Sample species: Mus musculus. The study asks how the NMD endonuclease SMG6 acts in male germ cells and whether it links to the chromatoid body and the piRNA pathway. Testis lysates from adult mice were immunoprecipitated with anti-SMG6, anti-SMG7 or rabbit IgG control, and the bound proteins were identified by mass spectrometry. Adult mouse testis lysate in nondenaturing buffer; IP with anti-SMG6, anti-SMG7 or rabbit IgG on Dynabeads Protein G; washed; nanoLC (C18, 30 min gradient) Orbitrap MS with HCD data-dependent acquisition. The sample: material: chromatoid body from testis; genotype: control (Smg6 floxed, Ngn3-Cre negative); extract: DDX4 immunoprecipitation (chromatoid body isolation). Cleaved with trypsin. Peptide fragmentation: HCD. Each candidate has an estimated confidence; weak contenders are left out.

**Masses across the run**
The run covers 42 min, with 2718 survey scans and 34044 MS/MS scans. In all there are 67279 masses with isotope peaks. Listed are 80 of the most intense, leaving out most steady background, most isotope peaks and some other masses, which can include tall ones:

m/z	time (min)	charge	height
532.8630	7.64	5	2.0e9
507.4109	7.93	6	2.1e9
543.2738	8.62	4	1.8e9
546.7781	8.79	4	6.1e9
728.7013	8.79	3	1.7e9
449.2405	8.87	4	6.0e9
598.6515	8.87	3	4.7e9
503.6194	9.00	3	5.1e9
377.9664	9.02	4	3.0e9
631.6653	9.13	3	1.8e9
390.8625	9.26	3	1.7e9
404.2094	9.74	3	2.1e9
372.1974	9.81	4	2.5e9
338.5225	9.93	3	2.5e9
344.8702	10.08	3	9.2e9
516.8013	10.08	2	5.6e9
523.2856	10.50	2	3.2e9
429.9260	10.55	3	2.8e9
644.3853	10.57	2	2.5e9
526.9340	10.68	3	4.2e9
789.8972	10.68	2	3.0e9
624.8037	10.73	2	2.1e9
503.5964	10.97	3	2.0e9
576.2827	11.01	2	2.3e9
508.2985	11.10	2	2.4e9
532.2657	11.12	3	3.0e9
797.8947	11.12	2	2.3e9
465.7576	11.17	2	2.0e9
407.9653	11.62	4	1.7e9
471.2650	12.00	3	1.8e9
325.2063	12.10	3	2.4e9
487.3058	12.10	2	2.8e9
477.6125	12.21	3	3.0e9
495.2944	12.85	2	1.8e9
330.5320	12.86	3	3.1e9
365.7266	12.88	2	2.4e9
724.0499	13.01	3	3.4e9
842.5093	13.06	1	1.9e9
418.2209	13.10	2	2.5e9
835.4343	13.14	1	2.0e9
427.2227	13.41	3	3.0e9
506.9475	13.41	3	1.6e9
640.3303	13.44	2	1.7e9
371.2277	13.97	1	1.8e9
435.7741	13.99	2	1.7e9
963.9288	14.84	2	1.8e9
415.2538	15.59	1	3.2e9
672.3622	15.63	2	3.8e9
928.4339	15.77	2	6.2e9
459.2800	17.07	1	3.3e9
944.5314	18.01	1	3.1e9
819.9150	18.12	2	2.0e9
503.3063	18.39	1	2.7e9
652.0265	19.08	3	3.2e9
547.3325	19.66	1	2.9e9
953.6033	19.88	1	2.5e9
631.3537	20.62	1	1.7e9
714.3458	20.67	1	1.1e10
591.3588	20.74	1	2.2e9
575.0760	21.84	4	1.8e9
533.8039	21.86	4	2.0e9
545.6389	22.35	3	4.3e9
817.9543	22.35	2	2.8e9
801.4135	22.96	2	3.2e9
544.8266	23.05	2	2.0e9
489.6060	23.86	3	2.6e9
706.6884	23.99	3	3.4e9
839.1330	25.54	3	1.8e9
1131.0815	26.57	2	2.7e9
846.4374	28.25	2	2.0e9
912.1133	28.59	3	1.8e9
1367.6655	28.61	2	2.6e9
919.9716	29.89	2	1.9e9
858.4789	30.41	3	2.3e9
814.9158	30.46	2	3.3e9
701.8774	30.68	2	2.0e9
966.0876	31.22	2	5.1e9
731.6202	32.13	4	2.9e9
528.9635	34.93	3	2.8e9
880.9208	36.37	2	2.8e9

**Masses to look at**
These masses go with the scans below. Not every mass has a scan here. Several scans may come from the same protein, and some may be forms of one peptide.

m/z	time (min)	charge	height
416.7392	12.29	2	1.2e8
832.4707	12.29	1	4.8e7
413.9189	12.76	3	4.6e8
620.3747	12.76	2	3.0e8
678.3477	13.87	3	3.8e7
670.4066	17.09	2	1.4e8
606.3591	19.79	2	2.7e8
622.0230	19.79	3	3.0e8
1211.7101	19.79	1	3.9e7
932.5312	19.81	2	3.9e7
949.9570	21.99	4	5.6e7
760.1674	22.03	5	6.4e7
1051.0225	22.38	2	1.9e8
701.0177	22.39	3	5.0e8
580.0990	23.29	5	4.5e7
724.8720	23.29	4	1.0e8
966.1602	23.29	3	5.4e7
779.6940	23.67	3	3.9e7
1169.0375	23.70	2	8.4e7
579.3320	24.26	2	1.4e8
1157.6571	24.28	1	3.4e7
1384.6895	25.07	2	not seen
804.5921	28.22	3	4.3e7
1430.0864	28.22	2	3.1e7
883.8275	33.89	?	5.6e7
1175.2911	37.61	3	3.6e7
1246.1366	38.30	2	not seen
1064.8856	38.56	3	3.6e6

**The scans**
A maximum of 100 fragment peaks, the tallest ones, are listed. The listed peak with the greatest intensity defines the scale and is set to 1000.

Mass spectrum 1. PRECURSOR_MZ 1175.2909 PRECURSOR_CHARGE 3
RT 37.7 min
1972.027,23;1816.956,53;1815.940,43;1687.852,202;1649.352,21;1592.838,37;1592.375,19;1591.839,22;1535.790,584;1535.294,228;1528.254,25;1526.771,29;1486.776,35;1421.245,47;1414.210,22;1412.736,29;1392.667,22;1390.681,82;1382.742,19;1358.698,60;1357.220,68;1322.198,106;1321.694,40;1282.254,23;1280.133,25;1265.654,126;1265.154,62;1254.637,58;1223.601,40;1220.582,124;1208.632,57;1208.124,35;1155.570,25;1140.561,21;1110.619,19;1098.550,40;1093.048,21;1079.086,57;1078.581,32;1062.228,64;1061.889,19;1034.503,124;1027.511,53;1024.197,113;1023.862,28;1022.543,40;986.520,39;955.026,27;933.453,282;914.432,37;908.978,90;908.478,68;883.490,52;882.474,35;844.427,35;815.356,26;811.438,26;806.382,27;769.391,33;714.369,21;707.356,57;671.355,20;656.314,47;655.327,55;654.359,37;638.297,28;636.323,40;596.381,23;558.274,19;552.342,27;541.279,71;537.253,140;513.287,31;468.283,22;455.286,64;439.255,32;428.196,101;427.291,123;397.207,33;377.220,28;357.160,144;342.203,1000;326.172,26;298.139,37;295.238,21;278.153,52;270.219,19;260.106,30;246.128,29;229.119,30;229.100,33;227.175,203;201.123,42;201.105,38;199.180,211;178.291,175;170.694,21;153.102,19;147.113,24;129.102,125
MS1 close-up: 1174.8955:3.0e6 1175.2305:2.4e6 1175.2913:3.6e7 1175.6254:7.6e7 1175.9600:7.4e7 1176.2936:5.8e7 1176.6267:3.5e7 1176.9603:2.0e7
Peptide candidates:
1. LLDLPMQALNC[Carbamidomethyl]VLAGVKPSLGIWTPEAVC[Carbamidomethyl]VMK (confidence 99%)
From: Tudor domain-containing protein 1 (Tdrd1, Q99MV1)
Ion assignments:
y1: 147.113
y2: 278.153
y3: 377.220
y4: 537.253
y5: 636.323
y6: 707.356
y8: 933.453
y9: 1034.503
y10: 1220.582
y12: 1390.681
y15: 1687.852
y15(2+): 844.427
y16: 1815.940
y16(2+): 908.478
y18: 1972.027
y18(2+): 986.520
y20(2+): 1078.581
y22(2+): 1208.124
y23(2+): 1265.154
y24(2+): 1321.694
y25(2+): 1357.220
y26(2+): 1421.245
y27(2+): 1486.776
y28(2+): 1535.294
y29(2+): 1591.839
y30(2+): 1649.352
b2: 227.175
b3: 342.203
b4: 455.286
b5: 552.342
b7: 811.438
b8: 882.474
y1-H2O: 129.102
y26-NH3(2+): 1412.736
y28-NH3(2+): 1526.771
b14-NH3: 1535.790
b15-NH3: 1592.838
a2: 199.180
a4: 427.291
int. PM-CO: 201.105
int. SL: 201.123
int. PM: 229.100
int. LD: 229.119
int. MQ: 260.106
int. PEA: 298.139
int. DLP: 326.172
int. PMQ: 357.160
int. PEAV: 397.207
int. PMQA: 428.196
int. LDLP: 439.255
int. PSLGI: 468.283
int. PMQAL: 541.279
int. PSLGIW: 654.359
int. PMQALN: 655.327
y16(2+) iso1: 908.978
y20(2+) iso1: 1079.086
y22(2+) iso1: 1208.632
y23(2+) iso1: 1265.654
y24(2+) iso1: 1322.198
y16 iso1: 1816.956

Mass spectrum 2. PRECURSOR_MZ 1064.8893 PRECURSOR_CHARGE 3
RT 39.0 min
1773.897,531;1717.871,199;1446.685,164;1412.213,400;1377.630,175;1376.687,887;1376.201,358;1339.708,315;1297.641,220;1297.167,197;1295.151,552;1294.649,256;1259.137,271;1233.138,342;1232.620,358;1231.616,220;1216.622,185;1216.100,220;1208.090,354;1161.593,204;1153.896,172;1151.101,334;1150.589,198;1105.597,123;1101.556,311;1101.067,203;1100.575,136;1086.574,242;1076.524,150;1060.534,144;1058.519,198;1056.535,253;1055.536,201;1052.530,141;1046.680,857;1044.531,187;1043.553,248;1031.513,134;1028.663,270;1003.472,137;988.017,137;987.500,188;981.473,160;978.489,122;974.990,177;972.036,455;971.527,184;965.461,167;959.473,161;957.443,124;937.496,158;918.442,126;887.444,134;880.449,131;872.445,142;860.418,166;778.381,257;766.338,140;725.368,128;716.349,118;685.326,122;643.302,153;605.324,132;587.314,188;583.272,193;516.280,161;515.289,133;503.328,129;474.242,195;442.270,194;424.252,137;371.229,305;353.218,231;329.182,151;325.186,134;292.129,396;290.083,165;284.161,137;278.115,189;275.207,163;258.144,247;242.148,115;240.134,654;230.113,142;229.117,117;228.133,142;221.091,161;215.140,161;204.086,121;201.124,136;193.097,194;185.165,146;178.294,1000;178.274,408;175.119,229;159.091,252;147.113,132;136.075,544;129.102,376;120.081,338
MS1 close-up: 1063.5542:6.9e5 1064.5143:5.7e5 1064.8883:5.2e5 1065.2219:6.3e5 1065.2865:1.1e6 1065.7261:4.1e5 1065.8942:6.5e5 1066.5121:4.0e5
Peptide candidates:
1. ASVLAYASEESVLVGYVDYGNFEILSLKR (confidence 90%)
From: Tudor domain-containing protein 1 (Tdrd1, Q99MV1)
Ion assignments:
y1: 175.119
y4: 503.328
y11: 1339.708
y15: 1773.897
y15(2+): 887.444
y19(2+): 1086.574
y20(2+): 1151.101
y22(2+): 1259.137
y23(2+): 1294.649
y24(2+): 1376.201
b3: 258.144
b4: 371.229
b5: 442.270
b6: 605.324
b3-H2O: 240.134
b4-H2O: 353.218
b5-H2O: 424.252
b6-H2O: 587.314
b10-H2O: 1003.472
imm(F): 120.081
imm(Y): 136.075
y23(2+) iso1: 1295.151

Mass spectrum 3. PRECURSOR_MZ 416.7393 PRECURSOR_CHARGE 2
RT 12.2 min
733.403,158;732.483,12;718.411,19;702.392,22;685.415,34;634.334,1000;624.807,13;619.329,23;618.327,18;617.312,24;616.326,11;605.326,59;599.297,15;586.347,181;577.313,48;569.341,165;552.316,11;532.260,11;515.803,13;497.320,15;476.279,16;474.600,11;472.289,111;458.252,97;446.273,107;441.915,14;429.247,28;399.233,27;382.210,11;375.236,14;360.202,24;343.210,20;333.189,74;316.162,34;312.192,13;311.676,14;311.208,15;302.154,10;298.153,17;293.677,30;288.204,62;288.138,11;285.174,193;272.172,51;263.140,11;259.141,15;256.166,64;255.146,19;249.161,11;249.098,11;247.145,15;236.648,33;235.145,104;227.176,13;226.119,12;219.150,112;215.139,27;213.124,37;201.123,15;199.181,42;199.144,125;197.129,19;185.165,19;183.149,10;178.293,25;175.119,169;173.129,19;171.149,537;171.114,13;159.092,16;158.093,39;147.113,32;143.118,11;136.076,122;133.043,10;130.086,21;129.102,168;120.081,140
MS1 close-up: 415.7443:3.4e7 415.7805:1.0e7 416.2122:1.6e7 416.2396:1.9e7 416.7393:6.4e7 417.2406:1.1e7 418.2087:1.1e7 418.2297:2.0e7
Peptide candidates:
1. VVGMLGTR (confidence 99%)
From: Tudor domain-containing protein 1 (Tdrd1, Q99MV1)
Ion assignments:
y1: 175.119
y3: 333.189
y4: 446.273
y5: 577.313
y6: 634.334
y7: 733.403
b2: 199.144
b3: 256.166
y1-NH3: 158.093
y2-NH3: 259.141
y3-NH3: 316.162
y4-NH3: 429.247
y6-H2O: 616.326
y6-NH3: 617.312
a2: 171.149
int. LG-CO: 143.118
int. LG: 171.114
int. VGM: 288.138
int. GML: 302.154

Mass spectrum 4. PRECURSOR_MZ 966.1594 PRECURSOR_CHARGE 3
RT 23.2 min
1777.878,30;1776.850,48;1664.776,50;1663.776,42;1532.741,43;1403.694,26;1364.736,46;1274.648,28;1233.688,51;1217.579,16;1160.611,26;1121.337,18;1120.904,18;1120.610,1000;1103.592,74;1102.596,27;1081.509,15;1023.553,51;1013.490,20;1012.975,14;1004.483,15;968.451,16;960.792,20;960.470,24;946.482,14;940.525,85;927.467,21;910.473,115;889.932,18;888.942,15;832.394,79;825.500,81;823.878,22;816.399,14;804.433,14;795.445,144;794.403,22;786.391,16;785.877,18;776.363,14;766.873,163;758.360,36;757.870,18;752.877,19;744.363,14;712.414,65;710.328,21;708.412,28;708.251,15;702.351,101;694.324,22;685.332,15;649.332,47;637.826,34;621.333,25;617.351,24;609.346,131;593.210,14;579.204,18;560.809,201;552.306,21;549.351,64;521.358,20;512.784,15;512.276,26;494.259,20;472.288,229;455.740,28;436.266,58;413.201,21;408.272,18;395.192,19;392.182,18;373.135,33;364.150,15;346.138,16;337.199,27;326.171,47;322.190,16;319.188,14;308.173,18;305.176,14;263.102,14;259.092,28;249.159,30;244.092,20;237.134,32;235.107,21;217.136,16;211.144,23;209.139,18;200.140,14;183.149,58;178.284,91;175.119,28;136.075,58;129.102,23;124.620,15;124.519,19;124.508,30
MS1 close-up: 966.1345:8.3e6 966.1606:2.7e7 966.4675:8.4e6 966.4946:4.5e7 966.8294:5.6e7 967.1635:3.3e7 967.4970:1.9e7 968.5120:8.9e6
Peptide candidates:
1. KAHVLYIDYGNEEMIPIDSVHPLSR (confidence 99%)
From: Tudor domain-containing protein 1 (Tdrd1, Q99MV1)
Ion assignments:
y1: 175.119
y4: 472.288
y5: 609.346
y5(2+): 305.176
y6: 708.412
y7: 795.445
y8: 910.473
y8(2+): 455.740
y9: 1023.553
y9(2+): 512.276
y10: 1120.610
y10(2+): 560.809
y11: 1233.688
y11(2+): 617.351
y12: 1364.736
b2: 200.140
b3: 337.199
b4: 436.266
b5: 549.351
b6: 712.414
b7: 825.500
b8: 940.525
b9: 1103.592
b10: 1160.611
b11: 1274.648
b11(2+): 637.826
b12: 1403.694
b12(2+): 702.351
b13: 1532.741
b13(2+): 766.873
b14: 1663.776
b14(2+): 832.394
b15: 1776.850
b15(2+): 888.942
y10-H2O: 1102.596
b3-H2O: 319.188
b13-H2O(2+): 757.870
b13-NH3(2+): 758.360
b14-NH3(2+): 823.878
a4: 408.272
a5: 521.358
int. IP-CO: 183.149
int. HV-CO: 209.139
int. IP: 211.144
int. HV: 237.134
int. NE: 244.092
int. EE: 259.092
int. AHV: 308.173
int. PID: 326.171
int. NEE: 373.135
int. YID: 392.182
int. PIDS: 413.201
int. PIDSVH: 649.332
imm(Y): 136.075
b14 iso1: 1664.776

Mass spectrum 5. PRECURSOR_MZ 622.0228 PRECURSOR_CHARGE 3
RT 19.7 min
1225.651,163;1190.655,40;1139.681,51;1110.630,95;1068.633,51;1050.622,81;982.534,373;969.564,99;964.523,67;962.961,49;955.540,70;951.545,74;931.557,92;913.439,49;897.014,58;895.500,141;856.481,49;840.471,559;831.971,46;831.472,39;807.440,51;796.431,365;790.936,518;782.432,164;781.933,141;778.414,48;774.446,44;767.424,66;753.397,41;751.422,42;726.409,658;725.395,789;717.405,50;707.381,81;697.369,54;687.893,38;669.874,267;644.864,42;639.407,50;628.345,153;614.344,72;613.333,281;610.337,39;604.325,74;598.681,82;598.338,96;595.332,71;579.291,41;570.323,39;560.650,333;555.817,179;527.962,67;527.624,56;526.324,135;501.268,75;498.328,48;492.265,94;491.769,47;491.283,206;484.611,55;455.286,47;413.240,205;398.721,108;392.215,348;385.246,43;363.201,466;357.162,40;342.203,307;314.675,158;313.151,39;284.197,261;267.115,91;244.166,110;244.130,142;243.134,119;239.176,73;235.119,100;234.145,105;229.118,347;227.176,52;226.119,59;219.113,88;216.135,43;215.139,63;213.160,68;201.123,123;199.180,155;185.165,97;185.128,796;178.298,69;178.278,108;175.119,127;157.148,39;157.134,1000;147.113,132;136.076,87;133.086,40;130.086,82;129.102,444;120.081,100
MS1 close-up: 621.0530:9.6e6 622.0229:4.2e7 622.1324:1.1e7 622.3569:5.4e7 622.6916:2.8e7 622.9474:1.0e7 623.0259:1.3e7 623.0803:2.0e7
Peptide candidates:
1. ALVELIDKSVAPHVSASK (confidence 99%)
From: Tudor domain-containing protein 1 (Tdrd1, Q99MV1)
Ion assignments:
y1: 147.113
y2: 234.145
y4: 392.215
y5: 491.283
y6: 628.345
y6(2+): 314.675
y7: 725.395
y7(2+): 363.201
y8: 796.431
y8(2+): 398.721
y9: 895.500
y10: 982.534
y10(2+): 491.769
y11: 1110.630
y11(2+): 555.817
y12: 1225.651
y12(2+): 613.333
y13(2+): 669.874
y14(2+): 726.409
y15(2+): 790.936
y15(3+): 527.624
y16(2+): 840.471
y16(3+): 560.650
y17(2+): 897.014
b2: 185.128
b3: 284.197
b4: 413.240
b5: 526.324
b6: 639.407
b9: 969.564
b10: 1068.633
y1-H2O: 129.102
y1-NH3: 130.086
y2-H2O: 216.135
y6-H2O: 610.337
y7-H2O: 707.381
y8-H2O: 778.414
y10-H2O: 964.523
y12-H2O(2+): 604.325
y14-H2O(2+): 717.405
y15-H2O(2+): 781.933
y16-H2O(2+): 831.472
b9-H2O: 951.545
b10-H2O: 1050.622
a2: 157.134
a4: 385.246
a5: 498.328
int. LV-CO: 185.165
int. LI-CO: 199.180
int. VE-CO: 201.123
int. LV: 213.160
int. EL-CO: 215.139
int. LI: 227.176
int. VE: 229.118
int. PH: 235.119
int. EL: 243.134
int. DK: 244.130
int. LVE: 342.203
int. LVEL: 455.286
int. PHVSAS: 579.291
y15(3+) iso1: 527.962
y15-H2O(2+) iso1: 782.432
y16-H2O(2+) iso1: 831.971

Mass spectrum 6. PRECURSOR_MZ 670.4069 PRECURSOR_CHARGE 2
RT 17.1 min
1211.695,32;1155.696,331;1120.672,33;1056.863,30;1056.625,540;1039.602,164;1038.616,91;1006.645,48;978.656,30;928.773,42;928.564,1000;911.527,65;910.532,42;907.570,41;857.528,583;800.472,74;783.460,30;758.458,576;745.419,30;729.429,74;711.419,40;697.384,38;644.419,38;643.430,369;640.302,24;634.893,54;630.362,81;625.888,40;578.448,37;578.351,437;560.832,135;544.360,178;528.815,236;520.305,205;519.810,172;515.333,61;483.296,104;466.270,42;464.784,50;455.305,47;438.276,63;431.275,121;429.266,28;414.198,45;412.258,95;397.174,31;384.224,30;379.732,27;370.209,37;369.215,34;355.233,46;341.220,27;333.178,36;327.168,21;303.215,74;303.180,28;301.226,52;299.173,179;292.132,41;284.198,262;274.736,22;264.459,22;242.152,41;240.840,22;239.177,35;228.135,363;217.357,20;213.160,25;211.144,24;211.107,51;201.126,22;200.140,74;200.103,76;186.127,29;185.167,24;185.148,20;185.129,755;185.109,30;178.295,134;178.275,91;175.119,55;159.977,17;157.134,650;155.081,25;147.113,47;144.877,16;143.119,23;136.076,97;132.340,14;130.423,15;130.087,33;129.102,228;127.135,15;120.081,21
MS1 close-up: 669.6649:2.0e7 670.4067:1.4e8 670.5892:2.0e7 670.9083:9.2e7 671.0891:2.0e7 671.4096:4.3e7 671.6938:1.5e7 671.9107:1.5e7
Peptide candidates:
1. AIVQAVDVLQRK (confidence 99%)
From: Tudor domain-containing protein 1 (Tdrd1, Q99MV1)
Ion assignments:
y1: 147.113
y2: 303.215
y3: 431.275
y4: 544.360
y5: 643.430
y6: 758.458
y6(2+): 379.732
y7: 857.528
y7(2+): 429.266
y8: 928.564
y8(2+): 464.784
y9: 1056.625
y9(2+): 528.815
y10: 1155.696
y10(2+): 578.351
y11(2+): 634.893
b2: 185.129
b3: 284.198
b4: 412.258
b5: 483.296
y1-H2O: 129.102
y1-NH3: 130.087
y9-H2O: 1038.616
y9-NH3: 1039.602
y9-H2O(2+): 519.810
y9-NH3(2+): 520.305
y11-H2O(2+): 625.888
b5-NH3: 466.270
a2: 157.134
int. IV-CO: 185.167
int. QA: 200.103
int. VQ-CO: 200.140
int. IV: 213.160
int. VQ: 228.135
int. LQ: 242.152
int. VQA: 299.173
int. IVQ: 341.220
int. QAVD: 414.198

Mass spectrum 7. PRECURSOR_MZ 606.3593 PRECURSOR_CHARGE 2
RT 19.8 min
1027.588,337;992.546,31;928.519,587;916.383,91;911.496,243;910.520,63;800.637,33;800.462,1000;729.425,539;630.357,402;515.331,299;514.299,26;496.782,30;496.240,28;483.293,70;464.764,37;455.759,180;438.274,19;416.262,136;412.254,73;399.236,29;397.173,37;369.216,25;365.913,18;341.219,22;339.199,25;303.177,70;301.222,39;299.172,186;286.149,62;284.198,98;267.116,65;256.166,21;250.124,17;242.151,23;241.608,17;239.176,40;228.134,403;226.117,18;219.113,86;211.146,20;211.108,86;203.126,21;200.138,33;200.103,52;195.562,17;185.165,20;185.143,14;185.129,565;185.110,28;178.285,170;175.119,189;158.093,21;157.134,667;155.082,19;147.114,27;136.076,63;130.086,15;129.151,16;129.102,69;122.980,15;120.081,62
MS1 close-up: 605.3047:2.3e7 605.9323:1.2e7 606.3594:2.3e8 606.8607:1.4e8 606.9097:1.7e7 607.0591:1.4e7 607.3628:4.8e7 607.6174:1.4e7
Against scan 6, the neutral mass is about 128.10 Da lighter. Recurring here: that scan's b2, b3, b4 and b5. Shifted by that mass: scan 6's y2 to 175.119 (y1 here), y3 to 303.177 (y2 here), y4 to 416.262 (y3 here), y5 to 515.331 (y4 here), y6 to 630.357 (y5 here).
Peptide candidates:
1. AIVQAVDVLQR (confidence 99%)
From: Tudor domain-containing protein 1 (Tdrd1, Q99MV1)
Ion assignments:
y1: 175.119
y2: 303.177
y3: 416.262
y4: 515.331
y5: 630.357
y6: 729.425
y7: 800.462
y8: 928.519
y8(2+): 464.764
y9: 1027.588
y9(2+): 514.299
b2: 185.129
b3: 284.198
b4: 412.254
b5: 483.293
y1-NH3: 158.093
y2-NH3: 286.149
y3-NH3: 399.236
y8-NH3: 911.496
y8-H2O(2+): 455.759
a2: 157.134
int. QA: 200.103
int. VQ-CO: 200.138
int. VQ: 228.134
int. LQ: 242.151
int. VQA: 299.172
int. IVQ: 341.219

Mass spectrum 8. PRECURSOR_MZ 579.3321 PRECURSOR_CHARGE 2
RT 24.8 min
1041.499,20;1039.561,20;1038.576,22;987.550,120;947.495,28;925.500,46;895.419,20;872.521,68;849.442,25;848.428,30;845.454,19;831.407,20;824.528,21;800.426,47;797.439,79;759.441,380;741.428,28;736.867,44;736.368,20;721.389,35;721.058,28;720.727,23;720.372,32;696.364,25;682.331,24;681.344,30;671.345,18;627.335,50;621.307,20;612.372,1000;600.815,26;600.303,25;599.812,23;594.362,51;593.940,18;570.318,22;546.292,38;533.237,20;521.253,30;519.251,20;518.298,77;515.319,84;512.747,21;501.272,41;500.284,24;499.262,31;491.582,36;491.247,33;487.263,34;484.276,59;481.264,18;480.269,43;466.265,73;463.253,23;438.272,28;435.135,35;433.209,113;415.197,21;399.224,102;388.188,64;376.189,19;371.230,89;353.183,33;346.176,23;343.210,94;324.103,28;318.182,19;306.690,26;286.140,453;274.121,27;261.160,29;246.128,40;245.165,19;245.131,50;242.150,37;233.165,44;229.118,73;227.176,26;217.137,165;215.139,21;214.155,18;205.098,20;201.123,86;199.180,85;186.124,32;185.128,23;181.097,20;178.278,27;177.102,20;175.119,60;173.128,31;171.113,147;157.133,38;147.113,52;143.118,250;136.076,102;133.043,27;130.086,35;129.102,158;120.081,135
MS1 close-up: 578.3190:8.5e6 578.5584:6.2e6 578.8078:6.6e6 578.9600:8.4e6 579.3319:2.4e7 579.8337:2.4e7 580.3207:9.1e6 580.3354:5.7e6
Peptide candidates:
1. GLDLFPPSAIK (confidence 99%)
From: Tudor domain-containing protein 1 (Tdrd1, Q99MV1)
Ion assignments:
y1: 147.113
y5: 515.319
y6: 612.372
y6(2+): 306.690
y7: 759.441
y8: 872.521
y9: 987.550
b2: 171.113
b3: 286.140
b4: 399.224
b5: 546.292
y1-H2O: 129.102
y1-NH3: 130.086
y6-H2O: 594.362
y7-H2O: 741.428
a2: 143.118
a4: 371.230
a5: 518.298
int. AI-CO: 157.133
int. AI: 185.128
int. LD-CO: 201.123
int. LD: 229.118
int. LF-CO: 233.165
int. FP: 245.131
int. LF: 261.160
int. PPSA: 353.183
int. DLF: 376.189
int. PPSAI: 466.265
imm(F): 120.081

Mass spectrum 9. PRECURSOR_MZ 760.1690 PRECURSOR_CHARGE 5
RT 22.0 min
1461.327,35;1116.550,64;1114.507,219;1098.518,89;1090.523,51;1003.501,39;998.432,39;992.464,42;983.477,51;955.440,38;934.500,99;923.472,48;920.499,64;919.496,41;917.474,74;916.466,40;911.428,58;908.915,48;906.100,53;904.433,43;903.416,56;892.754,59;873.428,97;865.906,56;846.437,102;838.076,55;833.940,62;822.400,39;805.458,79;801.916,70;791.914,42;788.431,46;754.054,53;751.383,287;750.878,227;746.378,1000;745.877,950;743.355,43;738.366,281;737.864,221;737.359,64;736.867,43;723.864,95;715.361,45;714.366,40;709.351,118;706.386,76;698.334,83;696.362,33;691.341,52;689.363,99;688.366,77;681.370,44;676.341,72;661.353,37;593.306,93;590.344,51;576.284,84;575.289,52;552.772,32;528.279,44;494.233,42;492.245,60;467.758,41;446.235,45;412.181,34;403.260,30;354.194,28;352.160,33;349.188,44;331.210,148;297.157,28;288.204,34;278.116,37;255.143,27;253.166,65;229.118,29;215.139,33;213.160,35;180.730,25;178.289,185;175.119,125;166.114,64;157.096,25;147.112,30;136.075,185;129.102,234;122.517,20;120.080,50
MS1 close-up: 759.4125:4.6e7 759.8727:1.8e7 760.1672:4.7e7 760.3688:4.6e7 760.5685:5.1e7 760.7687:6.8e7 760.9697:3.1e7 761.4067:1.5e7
Peptide candidates:
1. QLDHVLVEMGYGVKPGEQSSTEQSVDHSALEDVGR (confidence 99%)
From: Tudor domain-containing protein 1 (Tdrd1, Q99MV1)
Ion assignments:
y1: 175.119
y3: 331.210
y4: 446.235
y5: 575.289
y6: 688.366
y8: 846.437
y9: 983.477
y9(2+): 492.245
y10: 1098.518
y17(2+): 908.915
y21(2+): 1114.507
y24(3+): 838.076
y26(3+): 911.428
b4: 494.233
b5: 593.306
b5(2+): 297.157
b6: 706.386
b7: 805.458
b8: 934.500
b8(2+): 467.758
b15(2+): 833.940
y13-NH3(2+): 698.334
b5-NH3: 576.284
b6-NH3: 689.363
b7-NH3: 788.431
b8-NH3: 917.474
b10-H2O(2+): 552.772
int. GYG: 278.116
int. DHV: 352.160
int. PGEQ: 412.181
imm(Y): 136.075

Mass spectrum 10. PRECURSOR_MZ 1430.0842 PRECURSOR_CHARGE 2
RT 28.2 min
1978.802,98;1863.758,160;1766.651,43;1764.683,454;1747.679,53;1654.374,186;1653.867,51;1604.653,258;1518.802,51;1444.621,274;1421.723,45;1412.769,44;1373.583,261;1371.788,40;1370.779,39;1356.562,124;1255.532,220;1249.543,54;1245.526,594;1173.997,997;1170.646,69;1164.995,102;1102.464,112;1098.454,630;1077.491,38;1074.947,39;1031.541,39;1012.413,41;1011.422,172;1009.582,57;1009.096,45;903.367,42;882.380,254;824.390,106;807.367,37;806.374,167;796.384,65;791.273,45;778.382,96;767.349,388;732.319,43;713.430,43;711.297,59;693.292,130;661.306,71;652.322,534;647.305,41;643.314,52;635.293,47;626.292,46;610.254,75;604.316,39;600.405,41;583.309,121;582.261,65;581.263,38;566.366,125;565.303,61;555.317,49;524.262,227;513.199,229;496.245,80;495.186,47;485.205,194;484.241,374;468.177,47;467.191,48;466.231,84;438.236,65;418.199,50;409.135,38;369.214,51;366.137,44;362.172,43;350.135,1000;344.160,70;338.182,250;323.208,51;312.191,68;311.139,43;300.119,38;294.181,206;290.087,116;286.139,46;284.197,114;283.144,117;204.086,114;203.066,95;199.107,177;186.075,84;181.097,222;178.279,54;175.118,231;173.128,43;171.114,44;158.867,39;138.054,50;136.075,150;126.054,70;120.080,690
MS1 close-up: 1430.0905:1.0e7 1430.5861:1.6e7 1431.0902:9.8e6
Peptide candidates:
1. SDFYPTIGDVC[Carbamidomethyl]C[Carbamidomethyl]AQFSEDDQWYR (confidence 99%)
From: Tudor domain-containing protein 1 (Tdrd1, Q99MV1)
Ion assignments:
y1: 175.118
y2: 338.182
y3: 524.262
y4: 652.322
y5: 767.349
y6: 882.380
y7: 1011.422
y8: 1098.454
y9: 1245.526
y10: 1373.583
y11: 1444.621
y12: 1604.653
y13: 1764.683
y14: 1863.758
y15: 1978.802
y17(2+): 1074.947
y19(2+): 1173.997
b2: 203.066
b3: 350.135
b4: 513.199
b5: 610.254
b6: 711.297
b7: 824.390
b11: 1255.532
y4-NH3: 635.293
y10-NH3: 1356.562
y13-NH3: 1747.679
y19-H2O(2+): 1164.995
b4-H2O: 495.186
b6-H2O: 693.292
b7-H2O: 806.374
b10-H2O: 1077.491
a4: 485.205
a5: 582.261
int. IG: 171.114
int. PT-H2O: 181.097
int. PT: 199.107
int. FY-CO: 283.144
int. IGD: 286.139
int. PTI-H2O: 294.181
int. FY: 311.139
int. PTI: 312.191
int. YPT-H2O: 344.160
int. YPT: 362.172
int. PTIG: 369.214
int. PTIGD: 484.241
int. PTIGDV: 583.309
imm(F): 120.080
imm(Y): 136.075

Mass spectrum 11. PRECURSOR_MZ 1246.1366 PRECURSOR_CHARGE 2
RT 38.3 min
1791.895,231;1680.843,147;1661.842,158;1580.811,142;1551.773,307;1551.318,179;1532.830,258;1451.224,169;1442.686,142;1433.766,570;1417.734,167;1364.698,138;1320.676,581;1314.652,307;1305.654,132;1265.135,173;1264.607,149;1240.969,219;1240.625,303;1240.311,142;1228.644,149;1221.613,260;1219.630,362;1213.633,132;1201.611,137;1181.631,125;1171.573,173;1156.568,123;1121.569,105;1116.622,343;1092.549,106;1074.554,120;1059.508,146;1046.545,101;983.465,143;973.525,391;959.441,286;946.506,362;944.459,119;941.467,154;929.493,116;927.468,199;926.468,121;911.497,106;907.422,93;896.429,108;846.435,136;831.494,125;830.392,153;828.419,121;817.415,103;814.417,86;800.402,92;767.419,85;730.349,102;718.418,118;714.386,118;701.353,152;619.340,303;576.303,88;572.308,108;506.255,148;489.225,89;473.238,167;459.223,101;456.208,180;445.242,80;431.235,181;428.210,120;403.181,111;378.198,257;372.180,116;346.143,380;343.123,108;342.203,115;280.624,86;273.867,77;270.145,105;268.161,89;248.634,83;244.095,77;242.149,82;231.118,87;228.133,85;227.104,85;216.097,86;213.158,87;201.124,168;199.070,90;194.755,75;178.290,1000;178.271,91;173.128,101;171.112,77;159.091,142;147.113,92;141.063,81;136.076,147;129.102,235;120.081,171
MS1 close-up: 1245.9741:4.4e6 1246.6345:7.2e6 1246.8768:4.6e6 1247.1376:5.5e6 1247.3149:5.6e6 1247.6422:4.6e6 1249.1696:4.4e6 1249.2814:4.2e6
Peptide candidates:
1. VMDILEEEVLTCAVDLVLQSSGK (confidence 99%)
From: Tudor domain-containing protein 1 (Tdrd1, Q99MV1)
Ion assignments:
y1: 147.113
y4: 378.198
y5: 506.255
y6: 619.340
y7: 718.418
y8: 831.494
y9: 946.506
y11: 1116.622
y12: 1219.630
y13: 1320.676
y14: 1433.766
y15: 1532.830
b2: 231.118
b3: 346.143
b4: 459.223
b5: 572.308
b6: 701.353
b7: 830.392
b8: 959.441
b10: 1171.573
y1-H2O: 129.102
y5-NH3: 489.225
y9-NH3: 929.493
y12-H2O: 1201.611
int. DIL: 342.203
int. MDIL: 473.238

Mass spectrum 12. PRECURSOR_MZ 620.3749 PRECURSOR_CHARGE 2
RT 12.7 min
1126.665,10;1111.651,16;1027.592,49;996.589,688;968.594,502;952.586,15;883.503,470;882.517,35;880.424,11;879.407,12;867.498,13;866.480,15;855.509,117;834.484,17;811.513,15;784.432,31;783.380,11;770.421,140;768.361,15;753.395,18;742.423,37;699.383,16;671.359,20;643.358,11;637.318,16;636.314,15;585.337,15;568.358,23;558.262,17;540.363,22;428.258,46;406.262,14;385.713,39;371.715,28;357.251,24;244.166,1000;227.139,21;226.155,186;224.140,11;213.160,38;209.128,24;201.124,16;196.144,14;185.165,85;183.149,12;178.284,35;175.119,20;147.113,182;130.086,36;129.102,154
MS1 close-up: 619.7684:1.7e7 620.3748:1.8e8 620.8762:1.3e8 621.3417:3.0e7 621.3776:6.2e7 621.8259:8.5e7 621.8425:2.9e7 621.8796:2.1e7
Peptide candidates:
1. IVTDRNALIPK (confidence 99%)
From: Tudor domain-containing protein 1 (Tdrd1, Q99MV1)
Ion assignments:
y1: 147.113
y2: 244.166
y3: 357.251
y7: 811.513
y7(2+): 406.262
y9: 1027.592
y10: 1126.665
b2: 213.160
b5: 585.337
b6: 699.383
b7: 770.421
b7(2+): 385.713
b8: 883.503
b9: 996.589
y1-H2O: 129.102
y1-NH3: 130.086
y2-H2O: 226.155
y2-NH3: 227.139
b7-NH3: 753.395
b8-NH3: 866.480
a2: 185.165
a7: 742.423
a8: 855.509
a9: 968.594
int. VT: 201.124

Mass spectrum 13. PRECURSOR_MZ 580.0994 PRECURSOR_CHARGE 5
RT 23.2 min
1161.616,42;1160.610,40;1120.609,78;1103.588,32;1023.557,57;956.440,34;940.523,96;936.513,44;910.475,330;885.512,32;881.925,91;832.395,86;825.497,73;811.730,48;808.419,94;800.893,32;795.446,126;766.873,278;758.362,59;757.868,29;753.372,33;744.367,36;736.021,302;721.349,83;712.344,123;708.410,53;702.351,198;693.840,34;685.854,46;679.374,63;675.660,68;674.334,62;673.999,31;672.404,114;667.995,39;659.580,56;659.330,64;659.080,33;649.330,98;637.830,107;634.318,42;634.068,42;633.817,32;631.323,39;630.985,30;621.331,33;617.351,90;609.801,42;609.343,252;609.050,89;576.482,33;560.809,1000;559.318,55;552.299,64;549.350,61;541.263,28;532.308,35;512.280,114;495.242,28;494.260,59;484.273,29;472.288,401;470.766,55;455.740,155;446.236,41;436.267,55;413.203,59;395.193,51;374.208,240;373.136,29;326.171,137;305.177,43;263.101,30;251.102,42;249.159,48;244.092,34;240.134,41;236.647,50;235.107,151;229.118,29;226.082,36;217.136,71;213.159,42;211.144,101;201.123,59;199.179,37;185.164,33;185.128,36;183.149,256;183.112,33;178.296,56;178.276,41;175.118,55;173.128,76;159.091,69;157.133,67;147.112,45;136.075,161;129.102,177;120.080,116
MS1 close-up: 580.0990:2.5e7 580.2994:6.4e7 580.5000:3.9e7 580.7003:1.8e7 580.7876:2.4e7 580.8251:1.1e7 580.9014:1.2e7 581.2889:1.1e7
Same neutral mass as scan 4, in a different charge state and at about the same time. Recurring here: that scan's y7, y8, y8(2+), y9, y9(2+), y10, y10(2+) and y11(2+).
Peptide candidates:
1. KAHVLYIDYGNEEMIPIDSVHPLSR (confidence 99%)
From: Tudor domain-containing protein 1 (Tdrd1, Q99MV1)
Ion assignments:
y1: 175.118
y4: 472.288
y4(2+): 236.647
y5: 609.343
y5(2+): 305.177
y6: 708.410
y7: 795.446
y8: 910.475
y8(2+): 455.740
y9: 1023.557
y9(2+): 512.280
y10: 1120.609
y10(2+): 560.809
y10(3+): 374.208
y11(2+): 617.351
b4: 436.267
b5: 549.350
b7: 825.497
b8: 940.523
b8(2+): 470.766
b9: 1103.588
b9(2+): 552.299
b10: 1160.610
b11(2+): 637.830
b12(2+): 702.351
b13(2+): 766.873
b14(2+): 832.395
b2-NH3: 183.112
b12-NH3(2+): 693.840
b13-H2O(2+): 757.868
b13-NH3(2+): 758.362
int. LS-CO: 173.128
int. IP-CO: 183.149
int. VL-CO: 185.164
int. LS: 201.123
int. IP: 211.144
int. VL: 213.159
int. NE-H2O: 226.082
int. ID: 229.118
int. NE: 244.092
int. PID: 326.171
int. NEE: 373.136
int. PIDS: 413.203
int. PIDSVH: 649.330
imm(Y): 136.075
b10 iso1: 1161.616
Probable second peptide in the scan: IADEKYNDTFWKEFGTNIK [z=4] - y1 147.112, b2 185.128, y5 532.308, y6 679.374, y7 808.419, y8 936.513

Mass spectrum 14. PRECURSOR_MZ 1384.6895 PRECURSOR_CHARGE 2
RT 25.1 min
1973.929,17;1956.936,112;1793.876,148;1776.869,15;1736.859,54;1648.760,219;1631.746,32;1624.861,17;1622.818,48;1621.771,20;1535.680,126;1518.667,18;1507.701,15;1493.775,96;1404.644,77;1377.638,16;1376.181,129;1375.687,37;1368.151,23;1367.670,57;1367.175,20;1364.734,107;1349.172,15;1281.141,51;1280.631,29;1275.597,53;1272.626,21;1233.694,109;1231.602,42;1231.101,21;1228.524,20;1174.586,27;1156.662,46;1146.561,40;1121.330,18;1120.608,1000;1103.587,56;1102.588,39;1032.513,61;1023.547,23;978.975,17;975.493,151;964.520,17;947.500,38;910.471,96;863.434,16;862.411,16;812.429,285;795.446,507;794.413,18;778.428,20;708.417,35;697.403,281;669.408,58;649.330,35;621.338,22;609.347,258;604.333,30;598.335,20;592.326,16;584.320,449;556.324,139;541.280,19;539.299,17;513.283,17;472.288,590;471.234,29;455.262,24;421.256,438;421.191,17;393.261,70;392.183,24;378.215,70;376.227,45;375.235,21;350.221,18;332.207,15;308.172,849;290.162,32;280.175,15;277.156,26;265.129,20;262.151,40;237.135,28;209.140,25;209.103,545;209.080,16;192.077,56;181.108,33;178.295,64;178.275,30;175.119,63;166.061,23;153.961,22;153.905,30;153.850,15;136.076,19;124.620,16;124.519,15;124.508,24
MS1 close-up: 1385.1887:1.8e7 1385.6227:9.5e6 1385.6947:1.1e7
Against scan 4, this peptide measures about 128.09 Da lighter. Shared peaks include scan 4's y5, y6, y7, y8, y9, y10, y11 and y12. Shifted by that mass: that scan's b3 to 209.103 (b2 here), b4 to 308.172 (b3 here), b5 to 421.256 (b4 here), b6 to 584.320 (b5 here), b7 to 697.403 (b6 here).
Peptide candidates:
1. AHVLYIDYGNEEMIPIDSVHPLSR (confidence 99%)
From: Tudor domain-containing protein 1 (Tdrd1, Q99MV1)
Ion assignments:
y1: 175.119
y2: 262.151
y3: 375.235
y4: 472.288
y5: 609.347
y6: 708.417
y7: 795.446
y8: 910.471
y9: 1023.547
y10: 1120.608
y11: 1233.694
y12: 1364.734
y13: 1493.775
y14: 1622.818
y15: 1736.859
y16: 1793.876
y17: 1956.936
y17(2+): 978.975
y21(2+): 1231.101
y22(2+): 1280.631
y23(2+): 1349.172
b2: 209.103
b3: 308.172
b4: 421.256
b5: 584.320
b6: 697.403
b7: 812.429
b8: 975.493
b9: 1032.513
b10: 1146.561
b11: 1275.597
b12: 1404.644
b13: 1535.680
b14: 1648.760
b17: 1973.929
y4-NH3: 455.262
y5-NH3: 592.326
y7-NH3: 778.428
y10-H2O: 1102.588
y10-NH3: 1103.587
y16-NH3: 1776.869
b3-H2O: 290.162
b7-H2O: 794.413
b13-NH3: 1518.667
b14-NH3: 1631.746
a2: 181.108
a3: 280.175
a4: 393.261
a5: 556.324
a6: 669.408
a8: 947.500
parent-H2O(2+): 1375.687
parent-NH3(2+): 1376.181
int. HV-CO: 209.140
int. HV: 237.135
int. LY: 277.156
int. HVL: 350.221
int. YID: 392.183
int. HVLY: 513.283
int. PIDSVH: 649.330
imm(Y): 136.076
y21(2+) iso1: 1231.602
y22(2+) iso1: 1281.141

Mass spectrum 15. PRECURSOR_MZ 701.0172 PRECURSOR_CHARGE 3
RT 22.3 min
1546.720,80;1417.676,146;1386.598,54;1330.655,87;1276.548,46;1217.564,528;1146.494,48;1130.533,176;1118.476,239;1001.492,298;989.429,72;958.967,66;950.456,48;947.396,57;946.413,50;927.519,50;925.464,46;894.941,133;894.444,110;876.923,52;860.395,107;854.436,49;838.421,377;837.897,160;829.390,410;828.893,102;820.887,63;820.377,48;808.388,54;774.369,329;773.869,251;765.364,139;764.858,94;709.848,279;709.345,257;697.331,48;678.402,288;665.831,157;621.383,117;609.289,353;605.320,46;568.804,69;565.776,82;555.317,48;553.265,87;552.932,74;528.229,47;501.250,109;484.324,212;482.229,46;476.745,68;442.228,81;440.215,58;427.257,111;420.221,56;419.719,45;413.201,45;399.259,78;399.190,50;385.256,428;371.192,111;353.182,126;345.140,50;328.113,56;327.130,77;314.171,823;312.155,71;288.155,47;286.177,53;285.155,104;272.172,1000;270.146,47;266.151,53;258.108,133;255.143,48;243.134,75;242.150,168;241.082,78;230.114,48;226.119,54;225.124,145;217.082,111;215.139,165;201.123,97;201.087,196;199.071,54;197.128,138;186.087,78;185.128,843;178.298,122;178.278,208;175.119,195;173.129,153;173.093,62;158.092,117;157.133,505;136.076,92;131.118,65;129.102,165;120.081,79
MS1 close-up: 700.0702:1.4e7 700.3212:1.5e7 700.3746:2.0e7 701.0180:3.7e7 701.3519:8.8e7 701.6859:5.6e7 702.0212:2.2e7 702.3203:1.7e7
Peptide candidates:
1. LAELQESLSEYC[Carbamidomethyl]GHVIPR (confidence 99%)
From: Tudor domain-containing protein 1 (Tdrd1, Q99MV1)
Ion assignments:
y1: 175.119
y2: 272.172
y3: 385.256
y4: 484.324
y5: 621.383
y6: 678.402
y7: 838.421
y7(2+): 419.719
y8: 1001.492
y8(2+): 501.250
y9: 1130.533
y9(2+): 565.776
y10: 1217.564
y10(2+): 609.289
y11: 1330.655
y11(2+): 665.831
y12: 1417.676
y12(2+): 709.345
y13: 1546.720
y13(2+): 773.869
y14(2+): 837.897
y15(2+): 894.444
y16(2+): 958.967
b2: 185.128
b3: 314.171
b4: 427.257
b5: 555.317
y1-NH3: 158.092
y2-NH3: 255.143
y13-H2O(2+): 764.858
y13-NH3(2+): 765.364
y14-H2O(2+): 828.893
y14-NH3(2+): 829.390
y16-NH3(2+): 950.456
a2: 157.133
a3: 286.177
a4: 399.259
int. AE-CO: 173.093
int. SL-CO: 173.129
int. ES-H2O: 199.071
int. AE: 201.087
int. SL: 201.123
int. EL-CO: 215.139
int. ES: 217.082
int. EL-H2O: 225.124
int. QE-CO: 230.114
int. LQ: 242.150
int. EL: 243.134
int. QE: 258.108
int. SLS-H2O: 270.146
int. SLS: 288.155
int. QES-H2O: 327.130
int. QES: 345.140
int. ELQ-H2O: 353.182
int. ELQ: 371.192
int. AELQ: 442.228
imm(Y): 136.076
y12(2+) iso1: 709.848
y13(2+) iso1: 774.369
y15(2+) iso1: 894.941
Probable second peptide in the scan: NAVEEYVYEMR [z=2] - b2 186.087, b3 285.155, y5 697.331, y6 860.395, y8 1118.476

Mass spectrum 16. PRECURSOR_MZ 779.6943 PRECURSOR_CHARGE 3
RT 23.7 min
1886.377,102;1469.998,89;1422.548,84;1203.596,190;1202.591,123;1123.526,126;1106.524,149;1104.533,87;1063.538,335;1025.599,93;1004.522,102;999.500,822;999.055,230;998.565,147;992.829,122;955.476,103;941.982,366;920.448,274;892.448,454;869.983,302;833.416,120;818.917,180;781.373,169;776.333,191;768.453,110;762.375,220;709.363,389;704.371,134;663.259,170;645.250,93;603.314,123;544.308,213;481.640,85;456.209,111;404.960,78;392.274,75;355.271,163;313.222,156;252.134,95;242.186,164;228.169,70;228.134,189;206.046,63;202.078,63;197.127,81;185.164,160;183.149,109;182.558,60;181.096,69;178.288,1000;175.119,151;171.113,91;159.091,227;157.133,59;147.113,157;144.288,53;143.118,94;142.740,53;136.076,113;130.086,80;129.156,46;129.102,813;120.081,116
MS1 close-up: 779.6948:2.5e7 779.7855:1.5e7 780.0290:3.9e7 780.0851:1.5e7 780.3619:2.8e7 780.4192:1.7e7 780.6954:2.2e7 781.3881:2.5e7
Peptide candidates:
1. C[Carbamidomethyl]C[Carbamidomethyl]VSGVIPTAGEWSEGC[Carbamidomethyl]VAAVK (confidence 90%)
From: Tudor domain-containing protein 1 (Tdrd1, Q99MV1)
Ion assignments:
y1: 147.113
y7: 704.371
y8: 833.416
y9: 920.448
y10: 1106.524
y15(2+): 781.373
b6: 663.259
b7: 776.333
y1-H2O: 129.102
y1-NH3: 130.086
y2-H2O: 228.169
b6-H2O: 645.250
imm(W): 159.091

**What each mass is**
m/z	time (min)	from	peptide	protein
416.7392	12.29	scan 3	VVGMLGTR	Tdrd1
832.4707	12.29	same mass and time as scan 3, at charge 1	VVGMLGTR	Tdrd1
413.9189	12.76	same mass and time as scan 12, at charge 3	IVTDRNALIPK	Tdrd1
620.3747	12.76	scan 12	IVTDRNALIPK	Tdrd1
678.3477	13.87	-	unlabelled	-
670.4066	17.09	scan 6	AIVQAVDVLQRK	Tdrd1
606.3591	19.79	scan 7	AIVQAVDVLQR	Tdrd1
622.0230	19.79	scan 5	ALVELIDKSVAPHVSASK	Tdrd1
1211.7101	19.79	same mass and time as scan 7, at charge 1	AIVQAVDVLQR	Tdrd1
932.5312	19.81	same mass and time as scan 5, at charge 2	ALVELIDKSVAPHVSASK	Tdrd1
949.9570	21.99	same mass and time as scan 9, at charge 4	QLDHVLVEMGYGVKPGEQSSTEQSVDHSALEDVGR	Tdrd1
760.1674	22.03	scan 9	QLDHVLVEMGYGVKPGEQSSTEQSVDHSALEDVGR	Tdrd1
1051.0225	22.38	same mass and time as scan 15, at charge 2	LAELQESLSEYC[Carbamidomethyl]GHVIPR	Tdrd1
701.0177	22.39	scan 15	LAELQESLSEYC[Carbamidomethyl]GHVIPR	Tdrd1
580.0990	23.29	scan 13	KAHVLYIDYGNEEMIPIDSVHPLSR	Tdrd1
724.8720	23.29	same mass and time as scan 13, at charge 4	KAHVLYIDYGNEEMIPIDSVHPLSR	Tdrd1
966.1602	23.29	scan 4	KAHVLYIDYGNEEMIPIDSVHPLSR	Tdrd1
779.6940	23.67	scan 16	C[Carbamidomethyl]C[Carbamidomethyl]VSGVIPTAGEWSEGC[Carbamidomethyl]VAAVK	Tdrd1
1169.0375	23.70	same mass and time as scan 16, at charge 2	C[Carbamidomethyl]C[Carbamidomethyl]VSGVIPTAGEWSEGC[Carbamidomethyl]VAAVK	Tdrd1
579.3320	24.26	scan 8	GLDLFPPSAIK	Tdrd1
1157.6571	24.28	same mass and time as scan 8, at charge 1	GLDLFPPSAIK	Tdrd1
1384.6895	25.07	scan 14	AHVLYIDYGNEEMIPIDSVHPLSR	Tdrd1
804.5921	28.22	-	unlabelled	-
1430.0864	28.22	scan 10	SDFYPTIGDVC[Carbamidomethyl]C[Carbamidomethyl]AQFSEDDQWYR	Tdrd1
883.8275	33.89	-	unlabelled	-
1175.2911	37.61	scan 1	LLDLPMQALNC[Carbamidomethyl]VLAGVKPSLGIWTPEAVC[Carbamidomethyl]VMK	Tdrd1
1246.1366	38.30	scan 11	VMDILEEEVLTCAVDLVLQSSGK	Tdrd1
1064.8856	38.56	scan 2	ASVLAYASEESVLVGYVDYGNFEILSLKR	Tdrd1

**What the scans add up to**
- Scans 1, 2, 3, 4, 5, 6, 7, 8, 9, 10, 11, 12, 13, 14, 15 and 16: 15 peptides of Tudor domain-containing protein 1 (Tdrd1, Q99MV1). These scans cover residues 327-395, 407-464, 471-481, 515-584, 592-623 and 635-660 of its 1172 residues.